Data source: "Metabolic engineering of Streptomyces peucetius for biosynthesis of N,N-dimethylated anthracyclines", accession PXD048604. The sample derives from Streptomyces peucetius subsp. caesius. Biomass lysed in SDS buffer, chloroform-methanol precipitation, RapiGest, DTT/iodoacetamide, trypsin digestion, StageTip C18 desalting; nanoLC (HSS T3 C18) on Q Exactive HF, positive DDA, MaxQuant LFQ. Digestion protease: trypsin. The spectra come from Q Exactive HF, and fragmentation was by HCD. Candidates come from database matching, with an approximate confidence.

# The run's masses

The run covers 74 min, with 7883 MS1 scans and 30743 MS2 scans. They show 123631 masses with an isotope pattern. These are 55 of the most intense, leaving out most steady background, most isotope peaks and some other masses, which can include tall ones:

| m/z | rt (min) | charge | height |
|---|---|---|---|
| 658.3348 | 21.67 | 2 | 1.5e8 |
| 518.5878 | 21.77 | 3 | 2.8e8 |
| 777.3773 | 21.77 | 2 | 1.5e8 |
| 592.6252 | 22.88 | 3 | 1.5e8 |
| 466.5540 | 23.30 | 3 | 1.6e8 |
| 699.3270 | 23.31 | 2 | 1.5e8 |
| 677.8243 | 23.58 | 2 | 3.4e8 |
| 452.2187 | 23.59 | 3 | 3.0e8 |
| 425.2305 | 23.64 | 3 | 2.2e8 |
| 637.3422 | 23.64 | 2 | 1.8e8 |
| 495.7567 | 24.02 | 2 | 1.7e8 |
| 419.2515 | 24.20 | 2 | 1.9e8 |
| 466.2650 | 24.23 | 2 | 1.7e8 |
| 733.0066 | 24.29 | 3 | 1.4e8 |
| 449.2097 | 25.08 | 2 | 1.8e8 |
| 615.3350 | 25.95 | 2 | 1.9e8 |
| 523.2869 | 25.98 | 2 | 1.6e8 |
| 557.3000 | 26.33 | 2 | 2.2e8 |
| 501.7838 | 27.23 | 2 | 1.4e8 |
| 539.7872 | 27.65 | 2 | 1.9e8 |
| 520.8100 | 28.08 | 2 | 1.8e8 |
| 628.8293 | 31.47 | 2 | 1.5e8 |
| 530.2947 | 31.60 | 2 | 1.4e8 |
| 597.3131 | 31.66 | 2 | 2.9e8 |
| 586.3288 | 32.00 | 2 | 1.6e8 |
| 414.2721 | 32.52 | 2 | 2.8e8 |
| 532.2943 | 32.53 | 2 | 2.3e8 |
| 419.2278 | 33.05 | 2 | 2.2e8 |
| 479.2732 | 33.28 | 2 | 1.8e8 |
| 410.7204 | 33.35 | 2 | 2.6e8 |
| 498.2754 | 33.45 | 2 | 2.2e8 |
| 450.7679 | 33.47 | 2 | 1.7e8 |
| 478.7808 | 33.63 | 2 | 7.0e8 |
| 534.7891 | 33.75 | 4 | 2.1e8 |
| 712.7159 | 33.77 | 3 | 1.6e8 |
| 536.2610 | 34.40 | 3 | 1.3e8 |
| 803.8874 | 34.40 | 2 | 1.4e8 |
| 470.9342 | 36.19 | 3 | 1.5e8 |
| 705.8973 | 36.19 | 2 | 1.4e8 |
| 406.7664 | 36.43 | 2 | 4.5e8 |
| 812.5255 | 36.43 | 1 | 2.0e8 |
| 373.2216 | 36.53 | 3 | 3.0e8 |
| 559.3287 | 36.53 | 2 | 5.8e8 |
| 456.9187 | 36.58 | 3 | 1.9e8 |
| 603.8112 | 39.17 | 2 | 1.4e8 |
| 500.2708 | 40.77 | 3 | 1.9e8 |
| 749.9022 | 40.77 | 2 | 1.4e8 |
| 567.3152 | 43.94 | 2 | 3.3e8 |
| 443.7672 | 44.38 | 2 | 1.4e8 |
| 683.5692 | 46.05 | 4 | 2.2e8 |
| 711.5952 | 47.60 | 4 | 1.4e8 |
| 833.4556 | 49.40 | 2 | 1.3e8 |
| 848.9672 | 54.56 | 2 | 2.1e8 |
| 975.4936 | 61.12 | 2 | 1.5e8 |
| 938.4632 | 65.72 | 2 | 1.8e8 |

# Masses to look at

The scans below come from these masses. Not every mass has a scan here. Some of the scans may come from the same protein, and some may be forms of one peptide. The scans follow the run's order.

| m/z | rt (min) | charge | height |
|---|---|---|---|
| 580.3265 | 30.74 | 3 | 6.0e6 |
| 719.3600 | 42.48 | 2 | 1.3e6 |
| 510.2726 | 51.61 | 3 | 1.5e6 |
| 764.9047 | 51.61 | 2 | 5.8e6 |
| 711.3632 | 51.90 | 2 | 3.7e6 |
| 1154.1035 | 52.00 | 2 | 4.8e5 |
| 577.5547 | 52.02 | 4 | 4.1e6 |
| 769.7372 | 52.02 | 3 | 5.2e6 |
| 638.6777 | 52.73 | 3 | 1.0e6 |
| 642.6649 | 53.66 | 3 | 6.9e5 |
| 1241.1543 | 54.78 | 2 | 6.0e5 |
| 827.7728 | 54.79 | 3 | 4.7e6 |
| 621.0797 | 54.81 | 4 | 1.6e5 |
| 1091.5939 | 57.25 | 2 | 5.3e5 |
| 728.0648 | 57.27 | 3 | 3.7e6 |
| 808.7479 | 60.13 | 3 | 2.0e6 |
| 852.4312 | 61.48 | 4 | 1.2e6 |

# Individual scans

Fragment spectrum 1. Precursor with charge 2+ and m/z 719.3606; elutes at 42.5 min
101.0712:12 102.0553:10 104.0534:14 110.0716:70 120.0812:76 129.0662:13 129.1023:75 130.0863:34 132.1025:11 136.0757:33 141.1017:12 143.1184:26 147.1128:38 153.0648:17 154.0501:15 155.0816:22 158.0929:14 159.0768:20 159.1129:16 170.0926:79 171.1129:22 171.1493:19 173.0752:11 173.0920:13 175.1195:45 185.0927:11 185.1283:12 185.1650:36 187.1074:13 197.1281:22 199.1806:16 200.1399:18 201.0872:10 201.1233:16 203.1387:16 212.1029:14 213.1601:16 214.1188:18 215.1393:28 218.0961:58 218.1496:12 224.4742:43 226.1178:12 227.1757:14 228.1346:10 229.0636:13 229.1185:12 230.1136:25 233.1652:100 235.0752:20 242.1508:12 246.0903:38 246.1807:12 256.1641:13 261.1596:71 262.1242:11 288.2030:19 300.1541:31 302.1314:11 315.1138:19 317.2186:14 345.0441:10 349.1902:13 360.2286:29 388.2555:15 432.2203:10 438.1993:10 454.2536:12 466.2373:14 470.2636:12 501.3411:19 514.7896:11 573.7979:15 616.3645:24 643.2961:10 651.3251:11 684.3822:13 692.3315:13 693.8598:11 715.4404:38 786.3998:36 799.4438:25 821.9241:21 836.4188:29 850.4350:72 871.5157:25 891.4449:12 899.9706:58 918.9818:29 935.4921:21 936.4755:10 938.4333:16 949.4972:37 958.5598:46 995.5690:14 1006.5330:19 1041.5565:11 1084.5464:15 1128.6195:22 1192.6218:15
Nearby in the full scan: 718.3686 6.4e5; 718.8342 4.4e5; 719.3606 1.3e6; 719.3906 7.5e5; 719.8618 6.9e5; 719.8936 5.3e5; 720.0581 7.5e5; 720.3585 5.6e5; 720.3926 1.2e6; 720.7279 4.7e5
Best candidate: NMSM(ox)SGVVDLAAVK
Conf.: secure
Source protein: Tetratricopeptide repeat protein (OGH68_25280, A0ABY6IBT1)
Assignments:
y(1)+	147.1128
y(2)+	246.1807
y(3)+	317.2186
y(4)+	388.2555
y(5)+	501.3411
y(6)+	616.3645
y(7)+	715.4404
y(9)+	871.5157
y(10)+	958.5598
y(12)+	1192.6218
b(2)+	246.0903
y(1)-H2O+	129.1023
y(1)-NH3+	130.0863
y(12)-CH4SO+	1128.6195
b(2)-NH3+	229.0636
b(3)-H2O+	315.1138
a(2)+	218.0961
imm(M)	104.0534

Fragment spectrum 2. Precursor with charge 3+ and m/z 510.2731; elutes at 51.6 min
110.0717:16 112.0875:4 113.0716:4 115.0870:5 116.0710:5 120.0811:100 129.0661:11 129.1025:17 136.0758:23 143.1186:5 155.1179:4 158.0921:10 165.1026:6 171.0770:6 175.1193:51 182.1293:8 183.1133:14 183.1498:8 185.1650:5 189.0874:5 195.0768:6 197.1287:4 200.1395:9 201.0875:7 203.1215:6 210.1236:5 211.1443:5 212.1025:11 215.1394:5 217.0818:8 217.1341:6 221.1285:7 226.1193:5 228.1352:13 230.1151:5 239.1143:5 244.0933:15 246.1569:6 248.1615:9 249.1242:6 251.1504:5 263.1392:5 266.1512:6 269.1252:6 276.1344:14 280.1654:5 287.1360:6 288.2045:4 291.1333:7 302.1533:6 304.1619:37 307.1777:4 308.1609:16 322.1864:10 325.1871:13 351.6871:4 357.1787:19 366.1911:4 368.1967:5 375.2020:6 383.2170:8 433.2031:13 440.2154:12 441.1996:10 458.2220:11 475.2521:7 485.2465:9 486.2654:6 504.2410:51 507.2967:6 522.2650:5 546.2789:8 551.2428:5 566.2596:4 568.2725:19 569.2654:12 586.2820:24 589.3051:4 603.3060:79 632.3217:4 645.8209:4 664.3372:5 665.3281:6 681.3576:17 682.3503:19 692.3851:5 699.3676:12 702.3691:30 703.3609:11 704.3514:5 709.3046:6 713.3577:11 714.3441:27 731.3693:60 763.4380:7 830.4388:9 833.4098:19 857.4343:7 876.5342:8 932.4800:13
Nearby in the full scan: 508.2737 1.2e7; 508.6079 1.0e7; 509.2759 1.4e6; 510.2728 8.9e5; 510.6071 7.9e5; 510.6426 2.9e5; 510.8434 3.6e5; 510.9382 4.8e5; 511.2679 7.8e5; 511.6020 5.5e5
Best candidate: QTLDQLVQVAEER
Conf.: secure
Source protein: Tetratricopeptide repeat protein (OGH68_25280, A0ABY6IBT1)
Assignments:
y(1)+	175.1193
y(2)+	304.1619
y(3)+	433.2031
y(4)+	504.2410
y(5)+	603.3060
y(5)++	302.1533
y(6)+	731.3693
y(6)++	366.1911
y(7)+	830.4388
b(2)+	230.1151
b(4)+	458.2220
b(5)+	586.2820
b(6)+	699.3676
y(1)-NH3+	158.0921
y(2)-NH3+	287.1360
y(6)-H2O+	713.3577
y(6)-NH3+	714.3441
y(6)-H2O++	357.1787
b(2)-H2O+	212.1025
b(3)-H2O+	325.1871
b(4)-H2O+	440.2154
b(4)-NH3+	441.1996
b(5)-H2O+	568.2725
b(5)-NH3+	569.2654
b(6)-H2O+	681.3576
b(6)-NH3+	682.3503
int TL-H2O	197.1287
int VQ-CO	200.1395
int AE	201.0875
int TL	215.1394
int VQ	228.1352
int DQ	244.0933
imm(R-NH3)	112.0875
Another precursor seems to contribute: NPLFQVMVGYHAR [z=3] - y(2)+ 246.1569, y(3)+ 383.2170, y(4)+ 546.2789, y(6)+ 702.3691, y(7)+ 833.4098, y(8)+ 932.4800

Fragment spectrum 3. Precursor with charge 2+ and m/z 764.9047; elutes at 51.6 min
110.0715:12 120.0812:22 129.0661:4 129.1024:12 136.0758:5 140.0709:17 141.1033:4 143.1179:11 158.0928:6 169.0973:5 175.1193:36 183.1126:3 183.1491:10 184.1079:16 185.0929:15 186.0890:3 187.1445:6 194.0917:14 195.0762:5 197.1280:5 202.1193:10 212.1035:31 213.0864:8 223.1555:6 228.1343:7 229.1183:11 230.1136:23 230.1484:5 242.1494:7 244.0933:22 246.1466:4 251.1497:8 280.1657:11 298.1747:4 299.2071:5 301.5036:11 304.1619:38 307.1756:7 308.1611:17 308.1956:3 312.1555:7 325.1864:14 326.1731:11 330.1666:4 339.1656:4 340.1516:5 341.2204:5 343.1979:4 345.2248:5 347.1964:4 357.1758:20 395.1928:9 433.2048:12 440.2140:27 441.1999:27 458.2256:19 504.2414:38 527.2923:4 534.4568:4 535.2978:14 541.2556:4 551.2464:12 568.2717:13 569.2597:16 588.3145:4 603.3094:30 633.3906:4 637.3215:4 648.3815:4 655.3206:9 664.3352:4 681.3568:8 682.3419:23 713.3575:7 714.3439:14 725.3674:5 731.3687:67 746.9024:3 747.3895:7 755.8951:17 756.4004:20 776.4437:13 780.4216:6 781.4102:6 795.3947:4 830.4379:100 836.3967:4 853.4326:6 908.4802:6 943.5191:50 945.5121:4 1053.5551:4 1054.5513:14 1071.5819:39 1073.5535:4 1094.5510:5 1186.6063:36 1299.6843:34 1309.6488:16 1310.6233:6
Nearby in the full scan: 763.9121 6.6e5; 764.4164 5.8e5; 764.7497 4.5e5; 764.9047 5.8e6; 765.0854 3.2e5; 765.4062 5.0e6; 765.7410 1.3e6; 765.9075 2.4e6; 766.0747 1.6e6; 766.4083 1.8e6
The same neutral mass as scan 2, at another charge and at about the same time. Recurring here: that scan's b(4)+, y(1)+, y(2)+, y(3)+, y(4)+, y(5)+, y(6)+ and y(7)+.
Best candidate: QTLDQLVQVAEER
Conf.: secure
Source protein: Tetratricopeptide repeat protein (OGH68_25280, A0ABY6IBT1)
Assignments:
y(1)+	175.1193
y(2)+	304.1619
y(3)+	433.2048
y(4)+	504.2414
y(5)+	603.3094
y(6)+	731.3687
y(7)+	830.4379
y(8)+	943.5191
y(9)+	1071.5819
y(10)+	1186.6063
y(11)+	1299.6843
b(2)+	230.1136
b(3)+	343.1979
b(4)+	458.2256
y(1)-NH3+	158.0928
y(6)-H2O+	713.3575
y(6)-NH3+	714.3439
y(9)-NH3+	1054.5513
y(9)-H2O++	527.2923
b(2)-H2O+	212.1035
b(2)-NH3+	213.0864
b(3)-H2O+	325.1864
b(3)-NH3+	326.1731
b(4)-H2O+	440.2140
b(4)-NH3+	441.1999
b(5)-H2O+	568.2717
b(5)-NH3+	569.2597
b(6)-H2O+	681.3568
b(6)-NH3+	682.3419
b(7)-H2O+	780.4216
b(7)-NH3+	781.4102
b(8)-H2O+	908.4802
a(2)+	202.1193
precursor-H2O++	755.8951
int VQ	228.1343
int LD	229.1183
int QL	242.1494
int DQ	244.0933
int TLD-H2O	312.1555
int TLD	330.1666
int QLV	341.2204
int LDQ	357.1758
precursor-H2O++ isotope	756.4004

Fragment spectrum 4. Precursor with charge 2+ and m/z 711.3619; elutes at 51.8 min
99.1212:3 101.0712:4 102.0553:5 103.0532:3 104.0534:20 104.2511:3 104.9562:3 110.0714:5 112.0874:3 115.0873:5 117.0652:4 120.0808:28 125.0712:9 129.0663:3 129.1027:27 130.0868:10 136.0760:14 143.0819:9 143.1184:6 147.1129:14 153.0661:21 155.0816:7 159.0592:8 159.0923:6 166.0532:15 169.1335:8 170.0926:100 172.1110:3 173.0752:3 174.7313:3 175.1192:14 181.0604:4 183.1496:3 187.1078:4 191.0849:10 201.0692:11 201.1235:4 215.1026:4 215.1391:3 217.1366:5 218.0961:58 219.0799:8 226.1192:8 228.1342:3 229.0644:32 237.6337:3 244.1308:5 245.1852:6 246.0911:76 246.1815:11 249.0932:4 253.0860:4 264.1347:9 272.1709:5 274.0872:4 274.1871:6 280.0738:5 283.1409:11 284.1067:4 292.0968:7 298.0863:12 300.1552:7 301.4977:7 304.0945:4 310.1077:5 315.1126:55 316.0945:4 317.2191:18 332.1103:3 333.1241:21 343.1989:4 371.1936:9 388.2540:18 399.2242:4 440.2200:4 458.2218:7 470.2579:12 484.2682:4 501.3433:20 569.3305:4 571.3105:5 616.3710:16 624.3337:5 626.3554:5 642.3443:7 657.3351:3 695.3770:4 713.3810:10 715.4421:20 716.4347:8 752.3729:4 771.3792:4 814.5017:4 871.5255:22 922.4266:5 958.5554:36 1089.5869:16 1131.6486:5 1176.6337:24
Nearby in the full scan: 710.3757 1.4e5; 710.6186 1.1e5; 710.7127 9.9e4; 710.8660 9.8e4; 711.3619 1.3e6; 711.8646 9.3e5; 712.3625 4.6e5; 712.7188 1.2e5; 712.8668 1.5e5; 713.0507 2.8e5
Compared with scan 1, this peptide measures about 16.00 Da lighter. The peaks in common include scan 1's y(2)+, y(3)+, y(4)+, y(5)+, y(6)+, y(7)+, y(9)+ and y(10)+. Shifted by that mass: scan 1's y(12)+ to 1176.6337.
Best candidate: NMSMSGVVDLAAVK
Conf.: secure
Source protein: Tetratricopeptide repeat protein (OGH68_25280, A0ABY6IBT1)
Assignments:
y(1)+	147.1129
y(2)+	246.1815
y(3)+	317.2191
y(4)+	388.2540
y(5)+	501.3433
y(6)+	616.3710
y(7)+	715.4421
y(8)+	814.5017
y(9)+	871.5255
y(10)+	958.5554
y(11)+	1089.5869
y(12)+	1176.6337
b(2)+	246.0911
b(3)+	333.1241
y(1)-H2O+	129.1027
y(1)-NH3+	130.0868
b(2)-NH3+	229.0644
b(3)-H2O+	315.1126
b(3)-NH3+	316.0945
a(2)+	218.0961
int AA-CO	115.0873
int AA	143.0819
int VD-CO	187.1078
int MS-CO	191.0849
int MS-H2O	201.0692
int VD	215.1026
int MS	219.0799
int SGV-H2O	226.1192
int SGV	244.1308
int DLA	300.1552
int SGVV	343.1989
int GVVD	371.1936
int VDLA	399.2242
imm(M)	104.0534

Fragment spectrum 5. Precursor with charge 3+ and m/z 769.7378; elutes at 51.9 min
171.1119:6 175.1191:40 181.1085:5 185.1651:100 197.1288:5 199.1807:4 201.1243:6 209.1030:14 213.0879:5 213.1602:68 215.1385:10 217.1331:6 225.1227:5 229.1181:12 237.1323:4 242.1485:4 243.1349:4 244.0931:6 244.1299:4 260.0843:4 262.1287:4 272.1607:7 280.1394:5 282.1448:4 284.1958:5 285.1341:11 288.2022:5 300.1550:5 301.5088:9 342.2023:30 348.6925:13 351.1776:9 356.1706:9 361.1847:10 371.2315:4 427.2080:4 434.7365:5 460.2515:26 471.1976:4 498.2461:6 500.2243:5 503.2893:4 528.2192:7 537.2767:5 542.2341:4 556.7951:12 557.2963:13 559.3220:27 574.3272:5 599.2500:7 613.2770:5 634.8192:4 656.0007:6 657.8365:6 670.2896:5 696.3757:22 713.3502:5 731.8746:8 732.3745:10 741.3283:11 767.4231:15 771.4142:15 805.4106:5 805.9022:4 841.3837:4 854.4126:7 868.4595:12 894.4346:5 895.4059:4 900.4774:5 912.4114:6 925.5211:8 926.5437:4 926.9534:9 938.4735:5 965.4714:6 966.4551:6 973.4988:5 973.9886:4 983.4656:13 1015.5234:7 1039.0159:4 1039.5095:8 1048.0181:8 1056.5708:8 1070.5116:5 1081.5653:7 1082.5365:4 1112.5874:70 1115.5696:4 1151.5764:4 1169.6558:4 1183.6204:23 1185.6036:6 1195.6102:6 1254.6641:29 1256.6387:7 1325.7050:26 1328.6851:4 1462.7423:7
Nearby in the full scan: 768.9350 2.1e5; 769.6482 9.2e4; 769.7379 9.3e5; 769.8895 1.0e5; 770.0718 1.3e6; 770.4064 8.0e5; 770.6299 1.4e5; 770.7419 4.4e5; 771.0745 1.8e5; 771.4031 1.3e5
Best candidate: LVELGADFHAAAPFTAHVVADR
Conf.: secure
Assignments:
y(1)+	175.1191
y(3)+	361.1847
y(4)+	460.2515
y(5)+	559.3220
y(6)+	696.3757
y(6)++	348.6925
y(7)+	767.4231
y(8)+	868.4595
y(8)++	434.7365
y(9)+	1015.5234
y(10)+	1112.5874
y(10)++	556.7951
y(11)+	1183.6204
y(12)+	1254.6641
y(13)+	1325.7050
y(14)+	1462.7423
y(14)++	731.8746
y(15)++	805.4106
y(18)++	926.9534
y(19)+++	656.0007
y(20)++	1048.0181
b(2)+	213.1602
b(3)+	342.2023
b(12)+	1195.6102
y(16)-NH3++	854.4126
y(20)-H2O++	1039.0159
y(20)-NH3++	1039.5095
a(2)+	185.1651
int LG	171.1119
int HA-CO	181.1085
int VE-CO	201.1243
int HA	209.1030
int EL-CO	215.1385
int EL-H2O	225.1227
int VE	229.1181
int HV	237.1323
int LGA	242.1485
int EL	243.1349
int GAD	244.0931
int HAA	280.1394
int ELG-H2O	282.1448
int FH	285.1341
int ELG	300.1550
int HAAA	351.1776
int FHA	356.1706
int FHAA	427.2080
int ADFH	471.1976
y(10)++ isotope	557.2963
y(14)++ isotope	732.3745

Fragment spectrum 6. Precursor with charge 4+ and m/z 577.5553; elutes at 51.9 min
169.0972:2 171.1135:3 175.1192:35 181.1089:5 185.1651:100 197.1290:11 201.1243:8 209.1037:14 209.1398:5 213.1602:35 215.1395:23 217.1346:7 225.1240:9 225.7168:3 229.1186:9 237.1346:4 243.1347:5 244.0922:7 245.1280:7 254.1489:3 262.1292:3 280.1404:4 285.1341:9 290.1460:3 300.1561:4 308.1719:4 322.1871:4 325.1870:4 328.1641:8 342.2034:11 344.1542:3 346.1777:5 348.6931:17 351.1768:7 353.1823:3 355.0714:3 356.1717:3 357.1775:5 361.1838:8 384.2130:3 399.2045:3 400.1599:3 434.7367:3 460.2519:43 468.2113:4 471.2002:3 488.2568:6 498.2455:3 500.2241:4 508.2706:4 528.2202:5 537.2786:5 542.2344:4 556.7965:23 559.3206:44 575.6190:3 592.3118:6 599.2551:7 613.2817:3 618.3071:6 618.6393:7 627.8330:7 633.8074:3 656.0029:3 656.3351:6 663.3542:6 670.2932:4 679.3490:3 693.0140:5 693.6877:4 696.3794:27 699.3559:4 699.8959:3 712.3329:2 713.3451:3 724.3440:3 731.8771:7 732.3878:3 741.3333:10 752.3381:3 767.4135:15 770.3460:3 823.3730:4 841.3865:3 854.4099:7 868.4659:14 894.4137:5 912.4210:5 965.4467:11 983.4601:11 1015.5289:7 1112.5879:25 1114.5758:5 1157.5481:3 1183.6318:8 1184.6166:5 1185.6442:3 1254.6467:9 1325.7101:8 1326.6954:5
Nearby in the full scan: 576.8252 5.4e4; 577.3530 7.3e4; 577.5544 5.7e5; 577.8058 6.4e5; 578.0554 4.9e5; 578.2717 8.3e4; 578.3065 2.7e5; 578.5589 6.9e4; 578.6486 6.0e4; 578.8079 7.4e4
Same neutral mass as scan 5, in a different charge state and at about the same time. The peaks in common include that scan's y(9)+, y(10)+, y(10)++, y(11)+, y(12)+, y(13)+, y(14)++ and y(19)+++.
Best candidate: LVELGADFHAAAPFTAHVVADR
Conf.: secure
Assignments:
y(1)+	175.1192
y(2)+	290.1460
y(3)+	361.1838
y(4)+	460.2519
y(5)+	559.3206
y(6)+	696.3794
y(6)++	348.6931
y(7)+	767.4135
y(7)++	384.2130
y(8)+	868.4659
y(8)++	434.7367
y(9)+	1015.5289
y(9)++	508.2706
y(10)+	1112.5879
y(10)++	556.7965
y(11)+	1183.6318
y(11)++	592.3118
y(12)+	1254.6467
y(12)++	627.8330
y(13)+	1325.7101
y(13)++	663.3542
y(14)++	731.8771
y(14)+++	488.2568
y(15)+++	537.2786
y(16)+++	575.6190
y(18)+++	618.3071
y(19)+++	656.0029
b(2)+	213.1602
b(3)+	342.2034
y(3)-NH3+	344.1542
y(6)-NH3+	679.3490
y(16)-NH3++	854.4099
a(2)+	185.1651
int AP	169.0972
int LG	171.1135
int HA-CO	181.1089
int VE-CO	201.1243
int HA	209.1037
int HV-CO	209.1398
int EL-CO	215.1395
int PF-CO	217.1346
int EL-H2O	225.1240
int VE	229.1186
int HV	237.1346
int EL	243.1347
int GAD	244.0922
int PF	245.1280
int HAA	280.1404
int FH	285.1341
int ELG	300.1561
int AHV	308.1719
int PFT-H2O	328.1641
int PFT	346.1777
int HAAA	351.1768
int FHA	356.1717
int LGAD	357.1775
int DFH	400.1599
int ADFH	471.2002
y(18)+++ isotope	618.6393
y(19)+++ isotope	656.3351

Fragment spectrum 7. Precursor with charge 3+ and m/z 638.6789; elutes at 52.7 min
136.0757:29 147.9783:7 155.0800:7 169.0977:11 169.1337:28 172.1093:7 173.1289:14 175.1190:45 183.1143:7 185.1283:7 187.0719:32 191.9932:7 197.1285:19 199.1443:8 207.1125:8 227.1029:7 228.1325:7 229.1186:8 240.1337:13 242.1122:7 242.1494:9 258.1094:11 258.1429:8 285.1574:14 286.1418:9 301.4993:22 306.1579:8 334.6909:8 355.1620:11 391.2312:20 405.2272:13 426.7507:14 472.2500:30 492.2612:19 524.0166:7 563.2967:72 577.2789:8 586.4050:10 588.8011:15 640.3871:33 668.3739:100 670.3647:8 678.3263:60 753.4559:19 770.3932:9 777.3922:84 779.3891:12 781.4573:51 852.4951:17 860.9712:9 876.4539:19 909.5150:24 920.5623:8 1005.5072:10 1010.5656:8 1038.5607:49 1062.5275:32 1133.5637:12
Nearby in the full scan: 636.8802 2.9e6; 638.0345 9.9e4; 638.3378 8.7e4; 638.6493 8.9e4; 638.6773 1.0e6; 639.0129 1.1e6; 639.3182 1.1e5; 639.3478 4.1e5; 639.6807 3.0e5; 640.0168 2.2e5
Best candidate: IALAAVQNAADFVAGETPR
Conf.: probable
Assignments:
y(1)+	175.1190
y(8)+	876.4539
y(10)+	1062.5275
y(11)+	1133.5637
b(2)+	185.1283
b(8)+	781.4573
b(9)+	852.4951
b(11)+	1038.5607
a(11)+	1010.5656
int VAG	228.1325
int AAV	242.1494
int AAD	258.1094

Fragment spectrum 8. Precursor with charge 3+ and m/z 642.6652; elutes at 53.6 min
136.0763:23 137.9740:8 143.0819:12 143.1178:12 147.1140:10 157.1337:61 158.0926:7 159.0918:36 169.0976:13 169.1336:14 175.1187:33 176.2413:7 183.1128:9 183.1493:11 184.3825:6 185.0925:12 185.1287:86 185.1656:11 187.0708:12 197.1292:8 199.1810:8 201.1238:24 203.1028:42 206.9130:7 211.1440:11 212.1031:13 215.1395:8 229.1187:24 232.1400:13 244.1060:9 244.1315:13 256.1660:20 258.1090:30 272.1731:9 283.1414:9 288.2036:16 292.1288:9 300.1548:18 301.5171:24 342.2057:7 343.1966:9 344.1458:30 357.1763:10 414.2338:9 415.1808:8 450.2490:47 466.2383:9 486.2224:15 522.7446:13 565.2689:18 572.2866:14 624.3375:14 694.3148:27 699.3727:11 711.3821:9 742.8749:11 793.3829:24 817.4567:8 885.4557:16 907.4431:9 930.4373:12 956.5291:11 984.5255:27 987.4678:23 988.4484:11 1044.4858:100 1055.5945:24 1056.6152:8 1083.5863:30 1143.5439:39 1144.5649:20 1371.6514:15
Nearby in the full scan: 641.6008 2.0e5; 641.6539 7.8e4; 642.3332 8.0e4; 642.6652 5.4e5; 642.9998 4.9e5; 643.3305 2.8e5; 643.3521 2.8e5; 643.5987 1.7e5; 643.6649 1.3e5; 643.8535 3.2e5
Best candidate: IAAADLDLVGGHVEDAFGR
Conf.: secure
Source protein: Tetratricopeptide repeat protein (OGH68_25280, A0ABY6IBT1)
Assignments:
y(1)+	175.1187
y(2)+	232.1400
y(4)+	450.2490
y(5)+	565.2689
y(5)++	283.1414
y(6)+	694.3148
y(7)+	793.3829
y(8)+	930.4373
y(9)+	987.4678
y(10)+	1044.4858
y(10)++	522.7446
y(11)+	1143.5439
y(11)++	572.2866
y(13)+	1371.6514
y(14)++	742.8749
b(2)+	185.1287
b(3)+	256.1660
y(1)-NH3+	158.0926
a(2)+	157.1337
int AA	143.0819
int AD	187.0708
int DL-CO	201.1238
int DL	229.1187
int AAD	258.1090
int ADL	300.1548
int DLD	344.1458
int ADLD	415.1808

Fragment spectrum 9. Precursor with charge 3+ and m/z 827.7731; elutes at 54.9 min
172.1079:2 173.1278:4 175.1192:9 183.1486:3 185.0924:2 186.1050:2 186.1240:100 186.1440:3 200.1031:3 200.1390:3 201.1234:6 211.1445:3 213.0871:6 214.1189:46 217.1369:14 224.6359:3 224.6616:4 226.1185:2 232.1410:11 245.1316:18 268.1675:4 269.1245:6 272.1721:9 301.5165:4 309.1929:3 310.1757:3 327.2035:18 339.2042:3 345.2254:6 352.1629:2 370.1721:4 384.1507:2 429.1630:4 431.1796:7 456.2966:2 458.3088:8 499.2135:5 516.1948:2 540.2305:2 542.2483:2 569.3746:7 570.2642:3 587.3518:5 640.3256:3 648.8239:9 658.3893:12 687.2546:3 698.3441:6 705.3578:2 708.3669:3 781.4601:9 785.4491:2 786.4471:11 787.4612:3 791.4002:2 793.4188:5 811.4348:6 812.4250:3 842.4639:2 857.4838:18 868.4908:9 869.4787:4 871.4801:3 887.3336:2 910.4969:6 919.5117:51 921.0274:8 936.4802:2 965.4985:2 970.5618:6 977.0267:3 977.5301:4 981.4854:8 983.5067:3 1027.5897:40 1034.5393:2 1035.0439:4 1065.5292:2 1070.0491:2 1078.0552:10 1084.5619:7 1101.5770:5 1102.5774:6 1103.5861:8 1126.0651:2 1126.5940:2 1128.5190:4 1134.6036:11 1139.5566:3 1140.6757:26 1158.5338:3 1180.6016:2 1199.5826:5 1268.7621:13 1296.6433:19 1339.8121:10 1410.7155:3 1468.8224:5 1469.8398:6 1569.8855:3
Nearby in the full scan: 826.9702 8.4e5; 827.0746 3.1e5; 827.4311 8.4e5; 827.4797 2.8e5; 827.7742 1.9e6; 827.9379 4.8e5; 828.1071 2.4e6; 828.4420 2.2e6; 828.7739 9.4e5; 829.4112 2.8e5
Best candidate: NVLSDDPGNTEAKLGLAQAELLGR
Conf.: secure
Source protein: Tetratricopeptide repeat protein (OGH68_25280, A0ABY6IBT1)
Assignments:
y(1)+	175.1192
y(2)+	232.1410
y(3)+	345.2254
y(4)+	458.3088
y(5)+	587.3518
y(6)+	658.3893
y(7)+	786.4471
y(8)+	857.4838
y(9)+	970.5618
y(10)+	1027.5897
y(11)+	1140.6757
y(12)+	1268.7621
y(13)+	1339.8121
y(15)+	1569.8855
y(15)++	785.4491
y(18)++	919.5117
y(19)++	977.0267
y(20)++	1034.5393
y(21)++	1078.0552
y(22)++	1134.6036
b(2)+	214.1189
b(3)+	327.2035
b(3)-H2O+	309.1929
b(3)-NH3+	310.1757
a(2)+	186.1240
int AQ-CO	172.1079
int LS-CO	173.1278
int DP-CO	185.0924
int AQ	200.1031
int AK	200.1390
int LS	201.1234
int DP	213.0871
int PGN	269.1245
int PGNT	370.1721
int DPGN	384.1507
int LSDD	431.1796
int PGNTE	499.2135
y(19)++ isotope	977.5301
y(20)++ isotope	1035.0439

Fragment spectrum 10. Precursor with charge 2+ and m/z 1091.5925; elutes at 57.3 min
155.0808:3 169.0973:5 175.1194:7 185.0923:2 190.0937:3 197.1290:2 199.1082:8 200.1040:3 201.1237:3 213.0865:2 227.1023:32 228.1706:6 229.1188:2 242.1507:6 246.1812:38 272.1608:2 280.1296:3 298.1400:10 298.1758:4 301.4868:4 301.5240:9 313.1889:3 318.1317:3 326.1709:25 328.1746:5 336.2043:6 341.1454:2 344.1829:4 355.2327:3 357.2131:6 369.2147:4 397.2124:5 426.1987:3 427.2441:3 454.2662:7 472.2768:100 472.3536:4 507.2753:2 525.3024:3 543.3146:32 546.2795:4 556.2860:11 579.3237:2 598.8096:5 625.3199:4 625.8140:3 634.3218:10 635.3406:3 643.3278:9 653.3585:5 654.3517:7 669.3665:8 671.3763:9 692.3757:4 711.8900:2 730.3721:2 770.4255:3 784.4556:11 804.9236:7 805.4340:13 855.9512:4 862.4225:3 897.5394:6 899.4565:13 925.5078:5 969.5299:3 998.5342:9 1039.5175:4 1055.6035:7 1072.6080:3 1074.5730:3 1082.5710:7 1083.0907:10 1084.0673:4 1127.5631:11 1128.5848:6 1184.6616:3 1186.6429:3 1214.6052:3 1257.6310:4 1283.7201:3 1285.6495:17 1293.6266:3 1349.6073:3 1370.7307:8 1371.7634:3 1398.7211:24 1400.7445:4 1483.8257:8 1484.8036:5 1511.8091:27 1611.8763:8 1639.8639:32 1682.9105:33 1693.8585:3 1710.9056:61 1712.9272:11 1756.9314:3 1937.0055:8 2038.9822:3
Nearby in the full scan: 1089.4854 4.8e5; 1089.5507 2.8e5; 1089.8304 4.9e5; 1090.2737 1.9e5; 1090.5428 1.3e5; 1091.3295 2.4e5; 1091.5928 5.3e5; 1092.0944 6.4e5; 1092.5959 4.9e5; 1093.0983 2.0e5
Best candidate: GNRVELTEVESALLQAPEVK
Conf.: secure
Assignments:
y(2)+	246.1812
y(4)+	472.2768
y(5)+	543.3146
y(6)+	671.3763
y(7)+	784.4556
y(8)+	897.5394
y(10)+	1055.6035
y(11)+	1184.6616
y(12)+	1283.7201
b(3)+	328.1746
b(4)+	427.2441
b(5)+	556.2860
b(6)+	669.3665
b(7)+	770.4255
b(8)+	899.4565
b(9)+	998.5342
b(10)+	1127.5631
b(11)+	1214.6052
b(12)+	1285.6495
b(12)++	643.3278
b(13)+	1398.7211
b(14)+	1511.8091
b(15)+	1639.8639
b(16)+	1710.9056
b(16)++	855.9512
b(18)+	1937.0055
y(2)-H2O+	228.1706
y(3)-H2O+	357.2131
y(4)-H2O+	454.2662
y(5)-H2O+	525.3024
y(6)-H2O+	653.3585
y(6)-NH3+	654.3517
y(15)-NH3++	805.4340
b(11)-H2O++	598.8096
b(12)-H2O++	634.3218
b(16)-NH3+	1693.8585
a(13)+	1370.7307
a(15)+	1611.8763
a(16)+	1682.9105
precursor-H2O++	1082.5710
precursor-NH3++	1083.0907
int AP	169.0973
int PE-CO	199.1082
int QA	200.1040
int VE-CO	201.1237
int PE	227.1023
int VE	229.1188
int LQ	242.1507
int SAL	272.1608
int APE-H2O	280.1296
int APE	298.1400
int LQA	313.1889
int PEV	326.1709
int ELT	344.1829
int LLQ	355.2327
int QAPE	426.1987

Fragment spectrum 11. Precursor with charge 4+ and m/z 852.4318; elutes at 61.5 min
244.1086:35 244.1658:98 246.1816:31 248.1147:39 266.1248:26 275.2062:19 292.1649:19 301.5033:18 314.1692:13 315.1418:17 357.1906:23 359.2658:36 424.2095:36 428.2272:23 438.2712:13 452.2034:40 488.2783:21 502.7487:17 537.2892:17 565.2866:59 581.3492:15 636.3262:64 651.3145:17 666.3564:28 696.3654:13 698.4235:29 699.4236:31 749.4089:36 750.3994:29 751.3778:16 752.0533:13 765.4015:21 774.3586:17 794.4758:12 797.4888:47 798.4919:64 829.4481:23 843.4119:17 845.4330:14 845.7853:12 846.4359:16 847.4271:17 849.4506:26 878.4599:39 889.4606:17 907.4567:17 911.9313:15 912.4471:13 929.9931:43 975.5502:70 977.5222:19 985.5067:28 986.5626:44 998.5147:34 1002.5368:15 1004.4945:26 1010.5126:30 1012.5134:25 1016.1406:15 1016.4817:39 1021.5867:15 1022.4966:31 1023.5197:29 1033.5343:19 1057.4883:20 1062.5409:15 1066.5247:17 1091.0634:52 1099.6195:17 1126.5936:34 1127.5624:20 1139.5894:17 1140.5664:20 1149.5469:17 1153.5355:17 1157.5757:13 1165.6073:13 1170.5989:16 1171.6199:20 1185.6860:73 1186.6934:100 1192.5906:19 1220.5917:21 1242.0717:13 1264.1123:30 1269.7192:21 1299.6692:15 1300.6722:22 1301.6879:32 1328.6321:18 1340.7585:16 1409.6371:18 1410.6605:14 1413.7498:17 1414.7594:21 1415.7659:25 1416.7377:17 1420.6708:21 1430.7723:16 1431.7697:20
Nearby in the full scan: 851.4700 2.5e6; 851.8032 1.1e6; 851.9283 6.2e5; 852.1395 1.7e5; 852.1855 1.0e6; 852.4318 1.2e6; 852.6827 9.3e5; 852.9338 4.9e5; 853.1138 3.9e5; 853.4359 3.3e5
Best candidate: HAGWIALESGMAGGAHGIC(cam)LPERPFEVSDLVK isolated at M+2
Conf.: secure
Assignments:
y(2)+	246.1816
y(3)+	359.2658
y(12)+	1415.7659
y(16)++	929.9931
y(17)++	998.5147
y(19)++	1062.5409
y(20)++	1091.0634
y(21)++	1126.5936
y(21)+++	751.3778
y(23)++	1220.5917
y(24)++	1264.1123
y(25)++	1328.6321
b(3)+	266.1248
b(4)+	452.2034
b(5)+	565.2866
b(6)+	636.3262
b(7)+	749.4089
b(8)+	878.4599
b(10)+	1022.4966
b(11)+	1153.5355
b(15)+	1409.6371
b(29)+++	1016.1406
y(11)-H2O+	1300.6722
y(11)-NH3+	1301.6879
b(3)-H2O+	248.1147
b(10)-H2O+	1004.4945
b(10)-H2O++	502.7487
a(4)+	424.2095
a(5)+	537.2892
precursor-H2O++++	847.4271
int ALE	314.1692
int AGW	315.1418
int GWI	357.1906
int AGWI	428.2272
b(29)+++ isotope	1016.4817

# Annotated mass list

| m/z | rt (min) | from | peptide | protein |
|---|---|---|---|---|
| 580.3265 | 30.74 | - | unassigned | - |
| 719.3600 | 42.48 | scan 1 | NMSM(ox)SGVVDLAAVK | Tetratricopeptide repeat protein (A0ABY6IBT1) |
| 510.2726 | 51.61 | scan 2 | QTLDQLVQVAEER | Tetratricopeptide repeat protein (A0ABY6IBT1) |
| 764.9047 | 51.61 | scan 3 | QTLDQLVQVAEER | Tetratricopeptide repeat protein (A0ABY6IBT1) |
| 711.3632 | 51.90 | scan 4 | NMSMSGVVDLAAVK | Tetratricopeptide repeat protein (A0ABY6IBT1) |
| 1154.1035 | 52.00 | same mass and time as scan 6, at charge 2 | LVELGADFHAAAPFTAHVVADR | - |
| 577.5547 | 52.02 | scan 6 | LVELGADFHAAAPFTAHVVADR | - |
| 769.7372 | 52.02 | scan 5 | LVELGADFHAAAPFTAHVVADR | - |
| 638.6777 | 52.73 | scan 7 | IALAAVQNAADFVAGETPR | - |
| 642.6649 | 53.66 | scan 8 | IAAADLDLVGGHVEDAFGR | Tetratricopeptide repeat protein (A0ABY6IBT1) |
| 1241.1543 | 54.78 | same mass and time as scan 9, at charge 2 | NVLSDDPGNTEAKLGLAQAELLGR | Tetratricopeptide repeat protein (A0ABY6IBT1) |
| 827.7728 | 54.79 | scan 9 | NVLSDDPGNTEAKLGLAQAELLGR | Tetratricopeptide repeat protein (A0ABY6IBT1) |
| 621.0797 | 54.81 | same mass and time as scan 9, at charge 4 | NVLSDDPGNTEAKLGLAQAELLGR | Tetratricopeptide repeat protein (A0ABY6IBT1) |
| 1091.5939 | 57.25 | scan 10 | GNRVELTEVESALLQAPEVK | - |
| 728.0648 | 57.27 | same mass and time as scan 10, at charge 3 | GNRVELTEVESALLQAPEVK | - |
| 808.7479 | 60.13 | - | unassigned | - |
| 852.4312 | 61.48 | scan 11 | HAGWIALESGMAGGAHGIC(cam)LPERPFEVSDLVK isolated at M+2 | - |

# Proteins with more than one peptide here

- Scans 1, 2, 3, 4, 8 and 9: 4 peptides of Tetratricopeptide repeat protein (OGH68_25280, A0ABY6IBT1). These scans cover residues 5-18, 148-160, 211-234 and 258-276 of its 322 residues.